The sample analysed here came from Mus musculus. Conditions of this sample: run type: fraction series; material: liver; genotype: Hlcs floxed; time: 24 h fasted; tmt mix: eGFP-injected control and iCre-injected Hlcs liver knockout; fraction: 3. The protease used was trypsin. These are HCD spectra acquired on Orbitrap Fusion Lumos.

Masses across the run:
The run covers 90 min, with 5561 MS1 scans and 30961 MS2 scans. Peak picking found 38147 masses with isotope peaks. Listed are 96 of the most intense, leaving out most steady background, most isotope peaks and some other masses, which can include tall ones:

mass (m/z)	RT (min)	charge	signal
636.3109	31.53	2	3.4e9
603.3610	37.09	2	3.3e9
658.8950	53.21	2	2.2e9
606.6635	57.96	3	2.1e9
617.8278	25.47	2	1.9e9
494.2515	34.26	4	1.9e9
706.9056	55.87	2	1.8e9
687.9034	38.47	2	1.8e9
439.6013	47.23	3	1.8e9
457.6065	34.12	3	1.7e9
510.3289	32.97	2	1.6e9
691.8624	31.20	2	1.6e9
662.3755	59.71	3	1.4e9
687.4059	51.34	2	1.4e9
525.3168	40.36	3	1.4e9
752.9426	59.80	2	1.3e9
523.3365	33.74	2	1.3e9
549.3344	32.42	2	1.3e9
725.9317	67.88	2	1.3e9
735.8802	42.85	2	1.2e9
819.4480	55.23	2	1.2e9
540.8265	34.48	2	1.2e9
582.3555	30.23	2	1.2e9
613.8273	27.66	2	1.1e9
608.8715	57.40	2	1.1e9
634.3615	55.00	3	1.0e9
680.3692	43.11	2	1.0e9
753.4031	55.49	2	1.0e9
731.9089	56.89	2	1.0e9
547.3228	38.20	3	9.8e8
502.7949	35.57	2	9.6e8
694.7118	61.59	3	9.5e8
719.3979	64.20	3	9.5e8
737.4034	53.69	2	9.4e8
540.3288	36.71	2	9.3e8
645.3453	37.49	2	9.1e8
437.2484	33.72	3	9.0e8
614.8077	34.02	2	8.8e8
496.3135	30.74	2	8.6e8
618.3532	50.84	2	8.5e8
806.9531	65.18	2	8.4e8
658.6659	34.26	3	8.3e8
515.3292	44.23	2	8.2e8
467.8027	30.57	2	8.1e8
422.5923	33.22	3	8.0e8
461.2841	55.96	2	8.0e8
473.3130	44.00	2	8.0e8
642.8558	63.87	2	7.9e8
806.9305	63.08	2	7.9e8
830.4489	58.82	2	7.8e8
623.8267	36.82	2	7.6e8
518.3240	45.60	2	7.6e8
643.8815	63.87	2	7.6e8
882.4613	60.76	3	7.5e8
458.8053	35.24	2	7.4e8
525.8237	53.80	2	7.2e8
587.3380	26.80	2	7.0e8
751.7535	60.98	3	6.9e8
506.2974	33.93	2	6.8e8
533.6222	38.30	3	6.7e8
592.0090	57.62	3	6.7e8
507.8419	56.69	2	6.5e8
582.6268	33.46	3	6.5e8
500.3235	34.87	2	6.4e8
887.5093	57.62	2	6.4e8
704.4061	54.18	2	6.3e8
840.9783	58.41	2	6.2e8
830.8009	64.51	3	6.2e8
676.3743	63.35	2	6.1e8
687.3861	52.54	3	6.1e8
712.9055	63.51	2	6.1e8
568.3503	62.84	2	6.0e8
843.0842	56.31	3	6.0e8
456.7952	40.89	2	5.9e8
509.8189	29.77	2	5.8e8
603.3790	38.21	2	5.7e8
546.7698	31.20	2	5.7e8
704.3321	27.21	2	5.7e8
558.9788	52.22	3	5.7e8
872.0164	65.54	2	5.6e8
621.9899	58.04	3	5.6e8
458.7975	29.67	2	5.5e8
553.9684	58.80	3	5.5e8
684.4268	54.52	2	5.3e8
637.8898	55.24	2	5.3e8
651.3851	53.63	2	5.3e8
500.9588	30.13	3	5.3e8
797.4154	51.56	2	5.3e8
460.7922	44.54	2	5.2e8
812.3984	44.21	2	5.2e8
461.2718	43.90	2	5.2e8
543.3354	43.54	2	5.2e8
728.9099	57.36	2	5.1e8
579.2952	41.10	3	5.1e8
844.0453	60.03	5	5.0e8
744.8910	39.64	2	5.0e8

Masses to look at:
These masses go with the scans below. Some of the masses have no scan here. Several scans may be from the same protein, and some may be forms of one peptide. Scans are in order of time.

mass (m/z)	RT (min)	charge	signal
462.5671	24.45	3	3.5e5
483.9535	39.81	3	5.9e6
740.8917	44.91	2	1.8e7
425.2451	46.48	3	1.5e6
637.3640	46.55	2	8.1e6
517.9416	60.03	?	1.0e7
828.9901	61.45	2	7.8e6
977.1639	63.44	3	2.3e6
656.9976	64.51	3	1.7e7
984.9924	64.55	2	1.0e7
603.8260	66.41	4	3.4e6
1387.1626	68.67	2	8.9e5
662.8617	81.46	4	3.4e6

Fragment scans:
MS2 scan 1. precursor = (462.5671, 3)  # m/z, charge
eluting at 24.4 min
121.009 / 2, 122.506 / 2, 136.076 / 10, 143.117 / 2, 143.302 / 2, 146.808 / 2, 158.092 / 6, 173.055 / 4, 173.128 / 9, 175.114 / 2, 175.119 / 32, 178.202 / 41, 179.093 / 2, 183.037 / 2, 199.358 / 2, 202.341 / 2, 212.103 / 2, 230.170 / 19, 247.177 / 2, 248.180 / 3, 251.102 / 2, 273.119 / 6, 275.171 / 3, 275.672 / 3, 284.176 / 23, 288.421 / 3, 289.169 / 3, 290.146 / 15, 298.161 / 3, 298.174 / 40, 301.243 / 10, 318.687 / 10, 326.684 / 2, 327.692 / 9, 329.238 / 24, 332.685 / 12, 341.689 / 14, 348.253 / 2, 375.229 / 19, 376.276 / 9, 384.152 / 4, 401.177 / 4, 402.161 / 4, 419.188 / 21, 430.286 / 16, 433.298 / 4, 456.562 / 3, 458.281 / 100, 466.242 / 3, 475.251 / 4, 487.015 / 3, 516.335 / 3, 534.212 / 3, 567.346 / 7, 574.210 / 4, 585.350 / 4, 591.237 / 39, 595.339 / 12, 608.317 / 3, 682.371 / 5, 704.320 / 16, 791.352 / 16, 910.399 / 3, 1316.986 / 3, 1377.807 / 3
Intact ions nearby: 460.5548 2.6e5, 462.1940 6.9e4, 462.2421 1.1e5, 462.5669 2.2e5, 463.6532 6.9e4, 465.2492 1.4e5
Ranking:
1. (+229.16)-VEHSLGDEDR: 99%
Protein: Autophagy-related protein 2 homolog A (Atg2a, Q6P4T0)
Assignments:
458.281	b2
298.174	b3++
591.237	y5
175.119	y1
329.238	b1
419.188	y3
230.170	cleaved tag
791.352	y7
430.286	a2
704.320	y6
290.146	y2
341.689	b4++
595.339	b3
332.685	b4-H2O++
301.243	a1
567.346	a3
273.119	y2-NH3
158.092	y1-NH3
682.371	b4
401.177	y3-H2O
574.210	y5-NH3
475.251	b7-H2O++
402.161	y3-NH3
173.055	int. GD
910.399	y8-H2O
456.562	precursor-H2O+++
534.212	y4
289.169	b3-H2O++

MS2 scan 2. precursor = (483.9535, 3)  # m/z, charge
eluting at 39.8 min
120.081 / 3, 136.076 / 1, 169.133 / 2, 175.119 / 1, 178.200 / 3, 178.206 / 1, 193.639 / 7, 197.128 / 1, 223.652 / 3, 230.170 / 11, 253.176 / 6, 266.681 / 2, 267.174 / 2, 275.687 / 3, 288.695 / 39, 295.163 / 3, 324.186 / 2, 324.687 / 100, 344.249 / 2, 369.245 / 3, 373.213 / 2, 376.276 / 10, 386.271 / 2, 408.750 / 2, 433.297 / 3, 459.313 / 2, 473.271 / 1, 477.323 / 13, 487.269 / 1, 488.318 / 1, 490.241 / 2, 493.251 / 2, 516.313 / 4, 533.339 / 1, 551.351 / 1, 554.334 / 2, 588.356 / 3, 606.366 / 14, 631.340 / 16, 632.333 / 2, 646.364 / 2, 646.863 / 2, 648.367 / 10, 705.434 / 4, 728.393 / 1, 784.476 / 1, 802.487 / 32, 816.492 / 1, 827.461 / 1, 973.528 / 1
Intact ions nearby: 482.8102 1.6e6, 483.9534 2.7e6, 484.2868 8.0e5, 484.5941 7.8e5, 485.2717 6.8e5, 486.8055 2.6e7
Ranking:
1. (+229.16)-RFDPVETK(+229.16): 99%
Protein: ERO1-like protein beta (Ero1b, Q8R2E9)
Assignments:
324.687	b3++
802.487	y5
631.340	b3-NH3
606.366	y3
477.323	y2
230.170	cleaved tag
376.276	y1
648.367	b3
193.639	b1++
516.313	b2-NH3
705.434	y4
120.081	imm. F
588.356	y3-H2O
373.213	b4++
169.133	int. PV-CO
267.174	b2++
386.271	b1
459.313	y2-H2O
487.269	b6++
197.128	int. PV
784.476	y5-H2O
728.393	b4-NH3
827.461	b5-NH3
533.339	b2
973.528	b6

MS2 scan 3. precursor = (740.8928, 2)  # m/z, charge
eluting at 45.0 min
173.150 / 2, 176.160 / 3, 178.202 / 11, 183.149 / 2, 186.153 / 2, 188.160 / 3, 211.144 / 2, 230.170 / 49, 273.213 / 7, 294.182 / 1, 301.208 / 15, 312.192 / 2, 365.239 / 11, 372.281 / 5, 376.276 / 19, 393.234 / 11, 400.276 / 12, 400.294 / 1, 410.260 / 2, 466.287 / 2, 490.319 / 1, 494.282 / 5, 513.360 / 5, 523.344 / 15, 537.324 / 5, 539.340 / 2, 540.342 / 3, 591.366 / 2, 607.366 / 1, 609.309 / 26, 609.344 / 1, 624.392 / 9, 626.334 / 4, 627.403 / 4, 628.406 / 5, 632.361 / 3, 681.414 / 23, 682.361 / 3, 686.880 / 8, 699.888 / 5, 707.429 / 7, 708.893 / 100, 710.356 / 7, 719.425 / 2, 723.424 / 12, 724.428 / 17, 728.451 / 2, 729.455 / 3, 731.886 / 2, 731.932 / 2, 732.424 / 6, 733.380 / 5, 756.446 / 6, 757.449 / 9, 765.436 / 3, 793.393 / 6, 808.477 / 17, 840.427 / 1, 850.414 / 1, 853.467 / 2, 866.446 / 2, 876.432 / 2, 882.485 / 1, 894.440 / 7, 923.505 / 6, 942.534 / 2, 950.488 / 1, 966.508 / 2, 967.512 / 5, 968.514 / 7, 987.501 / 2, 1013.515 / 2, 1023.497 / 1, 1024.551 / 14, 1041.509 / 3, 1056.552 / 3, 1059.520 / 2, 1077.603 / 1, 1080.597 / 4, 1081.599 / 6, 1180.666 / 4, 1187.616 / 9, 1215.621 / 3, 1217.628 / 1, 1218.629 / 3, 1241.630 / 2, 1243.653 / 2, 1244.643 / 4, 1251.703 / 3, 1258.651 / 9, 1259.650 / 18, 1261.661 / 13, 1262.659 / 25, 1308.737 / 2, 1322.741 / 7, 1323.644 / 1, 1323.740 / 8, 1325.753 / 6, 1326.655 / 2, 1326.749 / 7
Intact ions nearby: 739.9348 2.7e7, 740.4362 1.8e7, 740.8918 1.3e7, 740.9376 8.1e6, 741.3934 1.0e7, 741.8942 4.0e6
Ranking:
1. (+229.16)-YTDTM(+15.99)TFK(+229.16): 99%
Protein: UDP-glucuronosyltransferase 1A9 (Ugt1a9, Q62452)
Assignments:
708.893	precursor-CH4SO++
230.170	cleaved tag
609.309	b3
376.276	y1
808.477	y5-CH4SO
523.344	y2
1024.551	y7-CH4SO
365.239	a1
393.234	b1
624.392	y3
707.429	y4-CH4SO
710.356	b4
894.440	b6-CH4SO
923.505	y6-CH4SO
793.393	b5-CH4SO
494.282	b2
682.361	a4
1041.509	b7-CH4SO
466.287	a2
731.886	precursor-H2O++
987.501	y6
607.366	y3-NH3
Further peaks fit a co-eluting peptide: (+229.16)-AVINEPSYK(+229.16)/2 at m/z 739.93, with b2 400.276, b3 513.360, y2 539.340, b4 627.403, y4 723.424, b5 756.446, y6 966.508

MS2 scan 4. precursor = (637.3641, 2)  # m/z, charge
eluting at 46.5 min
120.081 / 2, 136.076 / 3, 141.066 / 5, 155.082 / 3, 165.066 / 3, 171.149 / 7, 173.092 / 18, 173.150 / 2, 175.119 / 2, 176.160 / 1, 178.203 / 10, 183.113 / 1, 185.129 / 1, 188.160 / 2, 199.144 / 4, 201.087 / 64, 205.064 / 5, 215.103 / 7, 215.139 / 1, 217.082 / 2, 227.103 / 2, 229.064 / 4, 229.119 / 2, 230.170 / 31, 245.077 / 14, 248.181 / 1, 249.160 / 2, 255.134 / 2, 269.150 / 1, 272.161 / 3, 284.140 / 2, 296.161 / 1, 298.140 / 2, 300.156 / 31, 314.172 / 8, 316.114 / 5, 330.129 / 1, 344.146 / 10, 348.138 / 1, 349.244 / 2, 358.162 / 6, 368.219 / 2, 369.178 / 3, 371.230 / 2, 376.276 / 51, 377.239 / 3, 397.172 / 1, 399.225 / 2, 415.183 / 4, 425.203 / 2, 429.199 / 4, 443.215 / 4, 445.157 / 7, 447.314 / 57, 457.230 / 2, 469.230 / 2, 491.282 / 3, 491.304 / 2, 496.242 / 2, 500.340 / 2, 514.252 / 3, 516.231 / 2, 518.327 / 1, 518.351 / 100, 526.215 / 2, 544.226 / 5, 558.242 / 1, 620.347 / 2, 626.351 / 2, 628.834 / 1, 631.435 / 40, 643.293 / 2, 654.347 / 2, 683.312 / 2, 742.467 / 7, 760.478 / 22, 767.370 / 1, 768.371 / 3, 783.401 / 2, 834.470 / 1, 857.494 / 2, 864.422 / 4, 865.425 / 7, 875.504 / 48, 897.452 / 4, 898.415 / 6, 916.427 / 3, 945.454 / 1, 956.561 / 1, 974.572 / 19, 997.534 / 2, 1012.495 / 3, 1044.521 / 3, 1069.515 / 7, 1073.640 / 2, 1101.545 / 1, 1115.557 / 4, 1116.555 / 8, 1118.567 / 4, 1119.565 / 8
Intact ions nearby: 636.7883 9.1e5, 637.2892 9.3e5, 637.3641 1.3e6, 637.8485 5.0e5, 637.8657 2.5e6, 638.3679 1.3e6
Ranking:
1. AEVVDEIAAK(+229.16): 99%
Protein: Nuclear protein localization protein 4 homolog (Nploc4, P60670)
Assignments:
518.351	y3
201.087	b2
447.314	y2
376.276	y1
875.504	y6
631.435	y4
230.170	cleaved tag
300.156	b3
760.478	y5
974.572	y7
173.092	a2
245.077	int. DE
344.146	int. VDE
314.172	int. VVD
215.103	int. VD
742.467	y5-H2O
171.149	int. VV-CO
358.162	int. DEI
443.215	int. EVVD
199.144	int. VV
429.199	int. DEIA
514.252	b5
272.161	a3
229.119	int. EV
857.494	y6-H2O
643.293	b6
399.225	b4
371.230	a4
457.230	int. VDEI
217.082	int. DE-CO
496.242	b5-H2O
1073.640	y8
500.340	y3-H2O
956.561	y7-H2O
185.129	int. IA

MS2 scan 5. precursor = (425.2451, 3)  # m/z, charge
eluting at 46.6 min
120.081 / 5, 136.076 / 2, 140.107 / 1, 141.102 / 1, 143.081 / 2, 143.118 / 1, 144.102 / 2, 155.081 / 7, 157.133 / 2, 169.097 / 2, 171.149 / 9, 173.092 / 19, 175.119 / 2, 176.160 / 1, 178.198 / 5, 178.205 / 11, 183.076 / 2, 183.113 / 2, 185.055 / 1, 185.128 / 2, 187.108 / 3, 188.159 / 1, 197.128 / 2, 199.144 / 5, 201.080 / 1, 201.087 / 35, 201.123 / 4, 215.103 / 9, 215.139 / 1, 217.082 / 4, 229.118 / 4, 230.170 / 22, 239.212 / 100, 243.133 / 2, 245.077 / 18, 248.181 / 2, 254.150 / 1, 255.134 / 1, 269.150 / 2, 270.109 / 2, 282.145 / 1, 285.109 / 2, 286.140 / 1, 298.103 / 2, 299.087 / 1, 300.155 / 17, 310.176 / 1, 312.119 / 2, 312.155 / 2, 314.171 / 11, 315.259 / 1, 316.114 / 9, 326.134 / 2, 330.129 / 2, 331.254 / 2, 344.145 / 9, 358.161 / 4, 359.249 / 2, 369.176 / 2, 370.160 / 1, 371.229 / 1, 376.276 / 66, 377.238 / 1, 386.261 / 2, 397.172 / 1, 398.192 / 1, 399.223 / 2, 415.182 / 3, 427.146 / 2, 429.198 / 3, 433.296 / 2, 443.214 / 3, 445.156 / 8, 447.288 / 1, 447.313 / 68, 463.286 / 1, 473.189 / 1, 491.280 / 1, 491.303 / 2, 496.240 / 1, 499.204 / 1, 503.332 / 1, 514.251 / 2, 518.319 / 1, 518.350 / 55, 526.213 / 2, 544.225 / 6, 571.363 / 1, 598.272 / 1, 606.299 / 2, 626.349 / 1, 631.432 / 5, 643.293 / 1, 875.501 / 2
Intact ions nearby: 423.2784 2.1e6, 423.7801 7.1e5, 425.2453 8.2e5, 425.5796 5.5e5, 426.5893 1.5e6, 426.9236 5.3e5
Same neutral mass as scan 4, in a different charge state and at about the same time. The peaks in common include scan 4's b4, b5, b6, y1, y2, y3, y4 and y6.
Ranking:
1. AEVVDEIAAK(+229.16): 99%
Protein: Nuclear protein localization protein 4 homolog (Nploc4, P60670)
Assignments:
447.313	y2
376.276	y1
518.350	y3
201.087	b2
230.170	cleaved tag
173.092	a2
245.077	int. DE
300.155	b3
314.171	int. VVD
215.103	int. VD
344.145	int. VDE
171.149	int. VV-CO
199.144	int. VV
631.432	y4
358.161	int. DEI
229.118	int. EV
201.123	int. EV-CO
217.082	int. DE-CO
443.214	int. EVVD
429.198	int. DEIA
187.108	int. VD-CO
359.249	y1-NH3
399.223	b4
185.128	int. IA
875.501	y6
157.133	int. IA-CO
514.251	b5
326.134	int. VDE-H2O
143.081	int. AA
243.133	int. EI
183.076	b2-H2O
371.229	a4
282.145	b3-H2O
643.293	b6
496.240	b5-H2O
215.139	int. EI-CO

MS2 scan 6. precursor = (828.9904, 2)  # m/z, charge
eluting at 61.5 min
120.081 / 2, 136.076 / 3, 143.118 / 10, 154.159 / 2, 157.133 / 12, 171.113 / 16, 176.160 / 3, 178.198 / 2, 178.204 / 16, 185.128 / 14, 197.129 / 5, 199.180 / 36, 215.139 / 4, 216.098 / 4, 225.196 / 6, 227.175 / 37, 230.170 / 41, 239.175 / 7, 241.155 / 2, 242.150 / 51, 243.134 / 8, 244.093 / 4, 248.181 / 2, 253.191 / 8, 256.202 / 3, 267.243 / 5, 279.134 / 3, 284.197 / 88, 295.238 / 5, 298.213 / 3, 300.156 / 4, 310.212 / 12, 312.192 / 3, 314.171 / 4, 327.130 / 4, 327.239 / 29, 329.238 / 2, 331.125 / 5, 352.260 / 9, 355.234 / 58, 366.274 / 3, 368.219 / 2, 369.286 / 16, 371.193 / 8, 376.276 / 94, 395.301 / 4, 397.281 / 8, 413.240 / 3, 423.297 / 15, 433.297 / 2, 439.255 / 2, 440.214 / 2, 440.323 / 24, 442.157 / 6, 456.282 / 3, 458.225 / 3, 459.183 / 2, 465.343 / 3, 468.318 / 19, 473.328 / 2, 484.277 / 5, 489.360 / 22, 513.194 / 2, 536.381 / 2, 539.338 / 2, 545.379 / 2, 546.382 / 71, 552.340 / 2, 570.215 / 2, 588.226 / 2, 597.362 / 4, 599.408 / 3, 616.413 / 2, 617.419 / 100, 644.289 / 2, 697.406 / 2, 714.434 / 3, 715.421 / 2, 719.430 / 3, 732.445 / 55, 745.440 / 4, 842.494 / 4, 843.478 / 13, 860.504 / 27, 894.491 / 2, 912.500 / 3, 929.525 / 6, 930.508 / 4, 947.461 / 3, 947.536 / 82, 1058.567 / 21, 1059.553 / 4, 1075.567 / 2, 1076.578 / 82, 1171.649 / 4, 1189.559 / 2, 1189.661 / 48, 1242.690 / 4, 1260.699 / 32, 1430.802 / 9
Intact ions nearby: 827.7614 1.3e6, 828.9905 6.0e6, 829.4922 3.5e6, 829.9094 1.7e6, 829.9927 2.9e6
Ranking:
1. ILGLAIESQDAGIK(+229.16): 99%
Protein: Synaptosomal-associated protein 23 (Snap23, O09044)
Assignments:
617.419	y4
376.276	y1
284.197	b3
1076.578	y8
947.536	y7
546.382	y3
355.234	int. LGLA
732.445	y5
242.150	int. GLA
1189.661	y9
230.170	cleaved tag
227.175	b2
199.180	a2
1260.699	y10
860.504	y6
440.323	a5
489.360	y2
1058.567	y8-H2O
468.318	b5
369.286	a4
171.113	int. LG
185.128	int. LA
843.478	y6-NH3
157.133	int. LA-CO
143.118	int. LG-CO
1430.802	y12
243.134	int. IE
397.281	b4
929.525	y7-H2O
331.125	int. SQD
930.508	y7-NH3
215.139	int. IE-CO
314.171	int. AIE
216.098	int. SQ
244.093	int. QD
1171.649	y9-H2O
1059.553	y8-NH3
842.494	y6-H2O
1242.690	y10-H2O
298.213	int. LAI
256.202	a3
714.434	y5-H2O
599.408	y4-H2O
458.225	int. IESQ
715.421	y5-NH3

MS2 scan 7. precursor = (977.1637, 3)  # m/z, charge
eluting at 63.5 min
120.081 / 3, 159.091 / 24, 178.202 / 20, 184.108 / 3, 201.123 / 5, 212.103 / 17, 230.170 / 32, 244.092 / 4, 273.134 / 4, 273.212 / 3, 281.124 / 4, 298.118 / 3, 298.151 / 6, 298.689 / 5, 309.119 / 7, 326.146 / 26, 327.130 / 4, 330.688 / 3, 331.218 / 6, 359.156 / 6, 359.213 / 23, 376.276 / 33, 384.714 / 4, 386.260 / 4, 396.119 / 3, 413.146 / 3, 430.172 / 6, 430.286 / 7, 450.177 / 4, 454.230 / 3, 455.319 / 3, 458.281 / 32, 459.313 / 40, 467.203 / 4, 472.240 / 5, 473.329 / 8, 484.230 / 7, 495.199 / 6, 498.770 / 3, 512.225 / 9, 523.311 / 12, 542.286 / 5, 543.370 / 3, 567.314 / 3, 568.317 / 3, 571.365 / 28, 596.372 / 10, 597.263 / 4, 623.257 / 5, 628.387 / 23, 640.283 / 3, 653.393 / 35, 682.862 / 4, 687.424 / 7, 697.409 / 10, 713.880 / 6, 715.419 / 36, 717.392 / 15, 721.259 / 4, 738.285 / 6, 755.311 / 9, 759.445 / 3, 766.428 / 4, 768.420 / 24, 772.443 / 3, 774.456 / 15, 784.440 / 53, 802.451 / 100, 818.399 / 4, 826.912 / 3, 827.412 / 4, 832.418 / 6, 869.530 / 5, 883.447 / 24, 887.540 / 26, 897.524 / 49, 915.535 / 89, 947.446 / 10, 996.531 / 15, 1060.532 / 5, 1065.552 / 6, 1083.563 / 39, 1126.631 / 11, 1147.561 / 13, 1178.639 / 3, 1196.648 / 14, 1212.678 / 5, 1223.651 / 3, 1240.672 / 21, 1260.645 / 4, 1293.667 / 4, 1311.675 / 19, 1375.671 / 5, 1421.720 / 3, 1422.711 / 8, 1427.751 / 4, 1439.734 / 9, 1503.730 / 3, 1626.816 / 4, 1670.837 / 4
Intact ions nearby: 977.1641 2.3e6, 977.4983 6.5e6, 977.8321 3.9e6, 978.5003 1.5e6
Ranking:
1. (+229.16)-EVLGSSLPNNWQDISLDDGHM(+15.99)K(+229.16): 99%
Protein: Large ribosomal subunit protein mL50 (Mrpl50, Q8VDT9)
Assignments:
802.451	b6
915.535	b7
784.440	b6-H2O
897.524	b7-H2O
459.313	y2-CH4SO
1083.563	y8-CH4SO
715.419	b5
653.393	y4-CH4SO
376.276	y1
230.170	cleaved tag
458.281	b2
571.365	b3
887.540	a7
326.146	int. PNN
883.447	y6-CH4SO
159.091	imm. W
768.420	y5-CH4SO
359.213	b1
628.387	b4
1240.672	b10
1311.675	y10-CH4SO
212.103	int. PN
717.392	y4
774.456	a6
996.531	y7-CH4SO
1196.648	y9-CH4SO
1147.561	y8
523.311	y2
1126.631	b9
596.372	y3-CH4SO
697.409	b5-H2O
947.446	y6
512.225	int. PNNW
755.311	int. PNNWQD
1439.734	y11-CH4SO
687.424	a5
430.286	a2
832.418	y5
331.218	a1
430.172	int. WQD
298.689	y3-CH4SO++
1375.671	y10
201.123	int. SL
1060.532	y7
1212.678	a10
244.092	int. QD
1260.645	y9
1223.651	b10-NH3
330.688	y3++
543.370	a3
184.108	int. PN-CO
640.283	int. PNNWQ
1503.730	y11

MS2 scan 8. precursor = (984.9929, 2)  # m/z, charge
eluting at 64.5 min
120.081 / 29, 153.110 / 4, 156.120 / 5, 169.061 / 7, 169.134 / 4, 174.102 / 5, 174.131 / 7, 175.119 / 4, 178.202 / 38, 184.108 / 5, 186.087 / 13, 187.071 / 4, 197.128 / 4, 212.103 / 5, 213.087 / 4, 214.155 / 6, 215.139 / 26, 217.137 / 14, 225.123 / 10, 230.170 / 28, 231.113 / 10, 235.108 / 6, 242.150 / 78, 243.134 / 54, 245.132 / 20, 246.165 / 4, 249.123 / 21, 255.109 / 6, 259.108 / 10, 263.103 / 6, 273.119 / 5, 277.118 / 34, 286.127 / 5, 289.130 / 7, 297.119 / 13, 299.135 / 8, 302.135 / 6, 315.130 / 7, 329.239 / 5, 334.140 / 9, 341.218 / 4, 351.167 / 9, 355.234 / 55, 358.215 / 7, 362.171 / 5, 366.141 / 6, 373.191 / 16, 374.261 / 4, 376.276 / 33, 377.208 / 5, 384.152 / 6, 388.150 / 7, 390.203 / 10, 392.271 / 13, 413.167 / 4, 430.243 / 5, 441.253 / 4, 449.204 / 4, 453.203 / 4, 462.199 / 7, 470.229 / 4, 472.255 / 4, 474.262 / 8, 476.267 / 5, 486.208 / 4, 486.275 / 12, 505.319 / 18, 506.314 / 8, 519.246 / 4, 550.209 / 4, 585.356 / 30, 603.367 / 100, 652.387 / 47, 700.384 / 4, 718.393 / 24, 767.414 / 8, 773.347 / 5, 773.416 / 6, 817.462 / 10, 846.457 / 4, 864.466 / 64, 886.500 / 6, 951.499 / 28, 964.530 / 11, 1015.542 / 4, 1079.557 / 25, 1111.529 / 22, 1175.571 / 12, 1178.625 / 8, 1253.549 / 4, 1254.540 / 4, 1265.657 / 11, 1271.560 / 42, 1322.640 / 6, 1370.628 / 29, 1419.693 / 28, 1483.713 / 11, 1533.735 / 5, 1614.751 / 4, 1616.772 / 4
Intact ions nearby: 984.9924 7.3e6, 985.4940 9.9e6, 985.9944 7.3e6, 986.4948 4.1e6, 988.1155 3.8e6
Ranking:
1. IQLMIVC(+57.02)C(+57.02)SPDFEK(+229.16): 99%
Protein: Glutathione S-transferase Mu 3 (Gstm3, P19639)
Assignments:
242.150	b2
864.466	y5
355.234	b3
652.387	y3
1271.560	y8
376.276	y1
120.081	imm. F
1370.628	y9
951.499	y6
230.170	cleaved tag
1111.529	y7
505.319	y2
373.191	int. QLM
486.275	b4
1483.713	y10
225.123	b2-NH3
767.414	y4
358.215	int. LMI
214.155	a2
1254.540	y8-NH3
846.457	y5-H2O
1614.751	y11
1253.549	y8-H2O

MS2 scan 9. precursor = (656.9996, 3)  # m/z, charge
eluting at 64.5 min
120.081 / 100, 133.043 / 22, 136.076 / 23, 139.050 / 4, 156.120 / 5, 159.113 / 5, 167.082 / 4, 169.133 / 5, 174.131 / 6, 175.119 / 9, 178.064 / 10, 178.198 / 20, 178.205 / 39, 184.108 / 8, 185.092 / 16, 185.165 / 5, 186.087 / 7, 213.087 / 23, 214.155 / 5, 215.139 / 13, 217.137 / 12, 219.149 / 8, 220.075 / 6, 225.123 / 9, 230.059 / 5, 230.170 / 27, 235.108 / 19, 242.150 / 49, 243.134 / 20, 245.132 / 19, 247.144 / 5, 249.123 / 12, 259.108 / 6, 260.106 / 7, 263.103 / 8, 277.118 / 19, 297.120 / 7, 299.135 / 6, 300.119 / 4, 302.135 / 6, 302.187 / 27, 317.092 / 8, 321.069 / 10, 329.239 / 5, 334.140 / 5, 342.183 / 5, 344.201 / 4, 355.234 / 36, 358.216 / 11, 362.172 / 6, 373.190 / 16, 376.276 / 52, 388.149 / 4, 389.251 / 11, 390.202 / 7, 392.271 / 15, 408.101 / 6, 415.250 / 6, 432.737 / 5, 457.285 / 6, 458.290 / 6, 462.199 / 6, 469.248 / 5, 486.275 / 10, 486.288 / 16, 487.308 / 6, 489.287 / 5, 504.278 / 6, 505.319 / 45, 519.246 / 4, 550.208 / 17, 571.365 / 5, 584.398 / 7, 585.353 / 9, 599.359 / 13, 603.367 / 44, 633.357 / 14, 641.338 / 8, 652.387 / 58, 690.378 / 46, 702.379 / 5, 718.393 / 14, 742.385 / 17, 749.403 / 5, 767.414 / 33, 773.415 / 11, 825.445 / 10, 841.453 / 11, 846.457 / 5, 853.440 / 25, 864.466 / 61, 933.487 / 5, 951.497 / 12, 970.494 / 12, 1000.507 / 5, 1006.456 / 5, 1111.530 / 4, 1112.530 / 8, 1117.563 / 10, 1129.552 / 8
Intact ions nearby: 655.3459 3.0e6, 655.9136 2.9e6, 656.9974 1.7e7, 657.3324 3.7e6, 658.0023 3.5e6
The same neutral mass as scan 8, at another charge and at about the same time. The peaks in common include that scan's b4, y1, y2, y3, y4, y5, y6 and y7.
Ranking:
1. IQLMIVC(+57.02)C(+57.02)SPDFEK(+229.16): 99%
Protein: Glutathione S-transferase Mu 3 (Gstm3, P19639)
Assignments:
120.081	imm. F
864.466	y5
652.387	y3
376.276	y1
242.150	b2
505.319	y2
355.234	b3
767.414	y4
230.170	cleaved tag
133.043	imm. C(cam)
373.190	int. QLM
599.359	b5
951.497	y6
358.216	int. LMI
486.275	b4
225.123	b2-NH3
487.308	y2-H2O
408.101	int. C(+57.02)C(+57.02)S
457.285	int. LMIV
432.737	y5++
571.365	a5
469.248	b4-NH3
749.403	y4-H2O
933.487	y6-H2O
846.457	y5-H2O
214.155	a2
1111.530	y7
300.119	int. SPD
344.201	int. MIV

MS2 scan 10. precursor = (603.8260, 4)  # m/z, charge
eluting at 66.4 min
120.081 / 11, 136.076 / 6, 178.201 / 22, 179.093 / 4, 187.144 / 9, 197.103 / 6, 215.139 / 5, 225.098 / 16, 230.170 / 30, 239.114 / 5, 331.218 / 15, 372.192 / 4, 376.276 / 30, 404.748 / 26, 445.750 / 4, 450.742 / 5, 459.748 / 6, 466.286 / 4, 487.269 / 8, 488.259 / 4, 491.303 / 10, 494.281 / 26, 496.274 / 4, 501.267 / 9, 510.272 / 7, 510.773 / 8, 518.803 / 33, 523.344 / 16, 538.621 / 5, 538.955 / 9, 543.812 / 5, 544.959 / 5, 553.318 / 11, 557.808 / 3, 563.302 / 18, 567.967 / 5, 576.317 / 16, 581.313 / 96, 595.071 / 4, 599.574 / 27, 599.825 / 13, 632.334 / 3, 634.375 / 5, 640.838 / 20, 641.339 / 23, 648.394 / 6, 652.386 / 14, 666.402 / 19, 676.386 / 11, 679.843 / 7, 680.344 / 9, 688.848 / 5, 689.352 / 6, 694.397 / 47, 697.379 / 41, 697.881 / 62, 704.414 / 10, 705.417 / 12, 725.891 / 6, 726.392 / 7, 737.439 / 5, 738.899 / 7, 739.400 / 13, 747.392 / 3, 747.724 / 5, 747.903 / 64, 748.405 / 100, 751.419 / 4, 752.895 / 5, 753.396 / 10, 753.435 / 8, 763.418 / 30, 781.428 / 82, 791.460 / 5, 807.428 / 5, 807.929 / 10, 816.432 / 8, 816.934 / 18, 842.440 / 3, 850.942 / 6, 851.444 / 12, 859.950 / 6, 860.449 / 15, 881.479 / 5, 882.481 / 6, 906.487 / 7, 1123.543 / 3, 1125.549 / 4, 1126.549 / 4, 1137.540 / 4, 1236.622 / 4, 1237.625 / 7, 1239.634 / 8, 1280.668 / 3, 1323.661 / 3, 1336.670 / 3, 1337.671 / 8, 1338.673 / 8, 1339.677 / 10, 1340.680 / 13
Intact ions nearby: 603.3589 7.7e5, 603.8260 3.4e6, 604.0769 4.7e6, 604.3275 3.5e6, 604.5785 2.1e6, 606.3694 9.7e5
Ranking:
1. (+229.16)-TYSISHTLEDLDREFK(+229.16): 99%
Protein: UDP-glucuronosyltransferase 1A9 (Ugt1a9, Q62452)
Assignments:
748.405	y10++ 13C
581.313	b3
781.428	b5
747.903	y10++
697.881	y9++ 13C
694.397	b4
697.379	y9++
518.803	y6++
376.276	y1
763.418	b5-H2O
230.170	cleaved tag
599.574	precursor-NH3++++
404.748	y4++
494.281	b2
641.339	y8++ 13C
640.838	y8++
666.402	a4
563.302	b3-H2O
576.317	y7++
523.344	y2
225.098	int. SH
331.218	b1
652.386	y3
599.825	precursor-NH3++++ 13C
739.400	y10-H2O++ 13C
851.444	y12-NH3++
553.318	a3
676.386	b4-H2O
120.081	imm. F
807.929	y11-H2O++ 13C
187.144	int. TL-CO
501.267	b7-H2O++
680.344	b10-H2O++ 13C
816.432	y11++
753.435	a5
510.773	b7++ 13C
738.899	y10-H2O++
679.843	b10-H2O++
510.272	b7++
906.487	y5-NH3
459.748	b6++
859.950	y12++
850.942	y12-H2O++
136.076	imm. Y
197.103	int. SH-CO
689.352	b10++ 13C
807.428	y11-H2O++
239.114	int. HT
688.848	b10++
450.742	b6-H2O++
791.460	y4-NH3
215.139	int. TL
634.375	y3-H2O
466.286	a2
557.808	b8-H2O++
1280.668	y8

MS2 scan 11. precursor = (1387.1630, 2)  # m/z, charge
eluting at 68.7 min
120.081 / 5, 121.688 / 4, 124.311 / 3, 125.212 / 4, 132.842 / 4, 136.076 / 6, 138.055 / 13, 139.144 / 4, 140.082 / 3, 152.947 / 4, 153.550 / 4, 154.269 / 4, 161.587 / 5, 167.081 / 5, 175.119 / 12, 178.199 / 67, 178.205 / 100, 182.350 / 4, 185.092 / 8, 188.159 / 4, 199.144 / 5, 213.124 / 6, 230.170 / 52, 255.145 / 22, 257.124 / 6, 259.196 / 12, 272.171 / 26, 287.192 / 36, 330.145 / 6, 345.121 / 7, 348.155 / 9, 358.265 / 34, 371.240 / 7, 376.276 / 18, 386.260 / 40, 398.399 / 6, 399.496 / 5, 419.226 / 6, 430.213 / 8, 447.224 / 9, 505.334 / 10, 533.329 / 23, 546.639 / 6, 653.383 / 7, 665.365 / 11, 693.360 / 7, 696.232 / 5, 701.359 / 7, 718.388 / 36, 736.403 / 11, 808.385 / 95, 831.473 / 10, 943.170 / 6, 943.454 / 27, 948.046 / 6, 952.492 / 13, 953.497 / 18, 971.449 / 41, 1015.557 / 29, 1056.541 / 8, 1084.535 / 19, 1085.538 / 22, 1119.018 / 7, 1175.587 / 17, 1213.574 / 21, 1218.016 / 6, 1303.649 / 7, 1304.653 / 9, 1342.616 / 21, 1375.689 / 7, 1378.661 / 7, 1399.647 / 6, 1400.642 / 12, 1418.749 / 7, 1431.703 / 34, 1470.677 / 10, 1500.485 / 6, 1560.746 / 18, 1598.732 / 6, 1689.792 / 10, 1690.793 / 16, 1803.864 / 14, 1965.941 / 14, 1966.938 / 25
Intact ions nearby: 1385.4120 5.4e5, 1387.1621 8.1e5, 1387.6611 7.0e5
Ranking:
1. (+229.16)-GVFC(+57.02)DYLEEGAQC(+57.02)PSLPSYVPR: 99%
Protein: UDP-glucuronosyltransferase 1A9 (Ugt1a9, Q62452)
Assignments:
808.385	b5
230.170	cleaved tag
971.449	b6
386.260	b2
287.192	b1
718.388	y6
358.265	a2
1431.703	y13
1015.557	y9
943.454	a6
272.171	y2
1966.938	y17 13C
533.329	b3
255.145	y2-NH3
1085.538	b7 13C
1342.616	b9
1213.574	b8
1084.535	b7
1560.746	y14
1175.587	y10
1690.793	y15 13C
1965.941	y17
175.119	y1
259.196	a1
665.365	a4
1689.792	y15
1470.677	b11
831.473	y7
505.334	a3
447.224	int. PSYV
1304.653	y11 13C
348.155	int. PSY
1056.541	a7
185.092	int. PS
371.240	y3
693.360	b4
1378.661	precursor-NH3++
701.359	y6-NH3
345.121	int. C(+57.02)PS
1303.649	y11
1399.647	b10
136.076	imm. Y
1598.732	b12
330.145	int. PSY-H2O
257.124	int. GAQ
167.081	int. PS-H2O
120.081	imm. F

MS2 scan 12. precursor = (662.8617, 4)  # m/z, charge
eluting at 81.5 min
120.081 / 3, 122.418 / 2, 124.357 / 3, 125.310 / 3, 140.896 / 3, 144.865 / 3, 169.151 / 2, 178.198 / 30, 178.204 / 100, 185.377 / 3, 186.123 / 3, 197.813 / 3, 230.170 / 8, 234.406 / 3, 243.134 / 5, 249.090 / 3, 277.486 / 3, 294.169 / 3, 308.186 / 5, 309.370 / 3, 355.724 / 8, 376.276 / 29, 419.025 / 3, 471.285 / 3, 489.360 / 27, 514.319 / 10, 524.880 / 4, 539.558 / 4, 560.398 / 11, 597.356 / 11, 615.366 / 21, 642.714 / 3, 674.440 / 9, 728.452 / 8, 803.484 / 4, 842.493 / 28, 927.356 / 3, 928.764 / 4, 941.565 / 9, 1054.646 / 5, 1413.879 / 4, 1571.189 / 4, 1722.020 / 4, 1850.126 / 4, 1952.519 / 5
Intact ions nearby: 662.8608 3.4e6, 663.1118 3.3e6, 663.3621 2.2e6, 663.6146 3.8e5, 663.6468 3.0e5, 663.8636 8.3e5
Ranking:
1. (+229.16)-GAGVTLNVLEM(+15.99)TADDLENALK(+229.16): 99%
Protein: UDP-glucuronosyltransferase 1A9 (Ugt1a9, Q62452) (or a close relative)
Assignments:
376.276	y1
842.493	b7
489.360	y2
615.366	b5
560.398	y3
597.356	b5-H2O
514.319	b4
674.440	y4
941.565	b8
230.170	cleaved tag
728.452	b6
1054.646	b9
243.134	int. LE
803.484	y5
249.090	int. M(+15.99)T

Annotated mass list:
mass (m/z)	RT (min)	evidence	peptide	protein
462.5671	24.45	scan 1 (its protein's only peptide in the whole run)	(+229.16)-VEHSLGDEDR	Atg2a (rests on one peptide)
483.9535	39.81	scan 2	(+229.16)-RFDPVETK(+229.16)	Ero1b
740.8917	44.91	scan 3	(+229.16)-YTDTM(+15.99)TFK(+229.16)	Ugt1a9
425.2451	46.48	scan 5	AEVVDEIAAK(+229.16)	Nploc4
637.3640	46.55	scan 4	AEVVDEIAAK(+229.16)	Nploc4
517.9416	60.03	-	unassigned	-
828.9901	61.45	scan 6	ILGLAIESQDAGIK(+229.16)	Snap23
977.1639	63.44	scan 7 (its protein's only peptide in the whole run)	(+229.16)-EVLGSSLPNNWQDISLDDGHM(+15.99)K(+229.16)	Mrpl50 (rests on one peptide)
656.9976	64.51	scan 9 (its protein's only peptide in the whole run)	IQLMIVC(+57.02)C(+57.02)SPDFEK(+229.16)	Gstm3 (rests on one peptide)
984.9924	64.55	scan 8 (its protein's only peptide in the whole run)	IQLMIVC(+57.02)C(+57.02)SPDFEK(+229.16)	Gstm3 (rests on one peptide)
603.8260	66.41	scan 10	(+229.16)-TYSISHTLEDLDREFK(+229.16)	Ugt1a9
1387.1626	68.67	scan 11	(+229.16)-GVFC(+57.02)DYLEEGAQC(+57.02)PSLPSYVPR	Ugt1a9
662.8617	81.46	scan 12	(+229.16)-GAGVTLNVLEM(+15.99)TADDLENALK(+229.16)	Ugt1a9 (or a close relative)

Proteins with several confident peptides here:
- Scans 3, 10, 11 and 12: 4 peptides of UDP-glucuronosyltransferase 1A9 (Ugt1a9, Q62452). These scans cover residues 74-89, 169-190, 195-202 and 403-423 of its 528 residues. 1 of the peptides could also come from a close relative.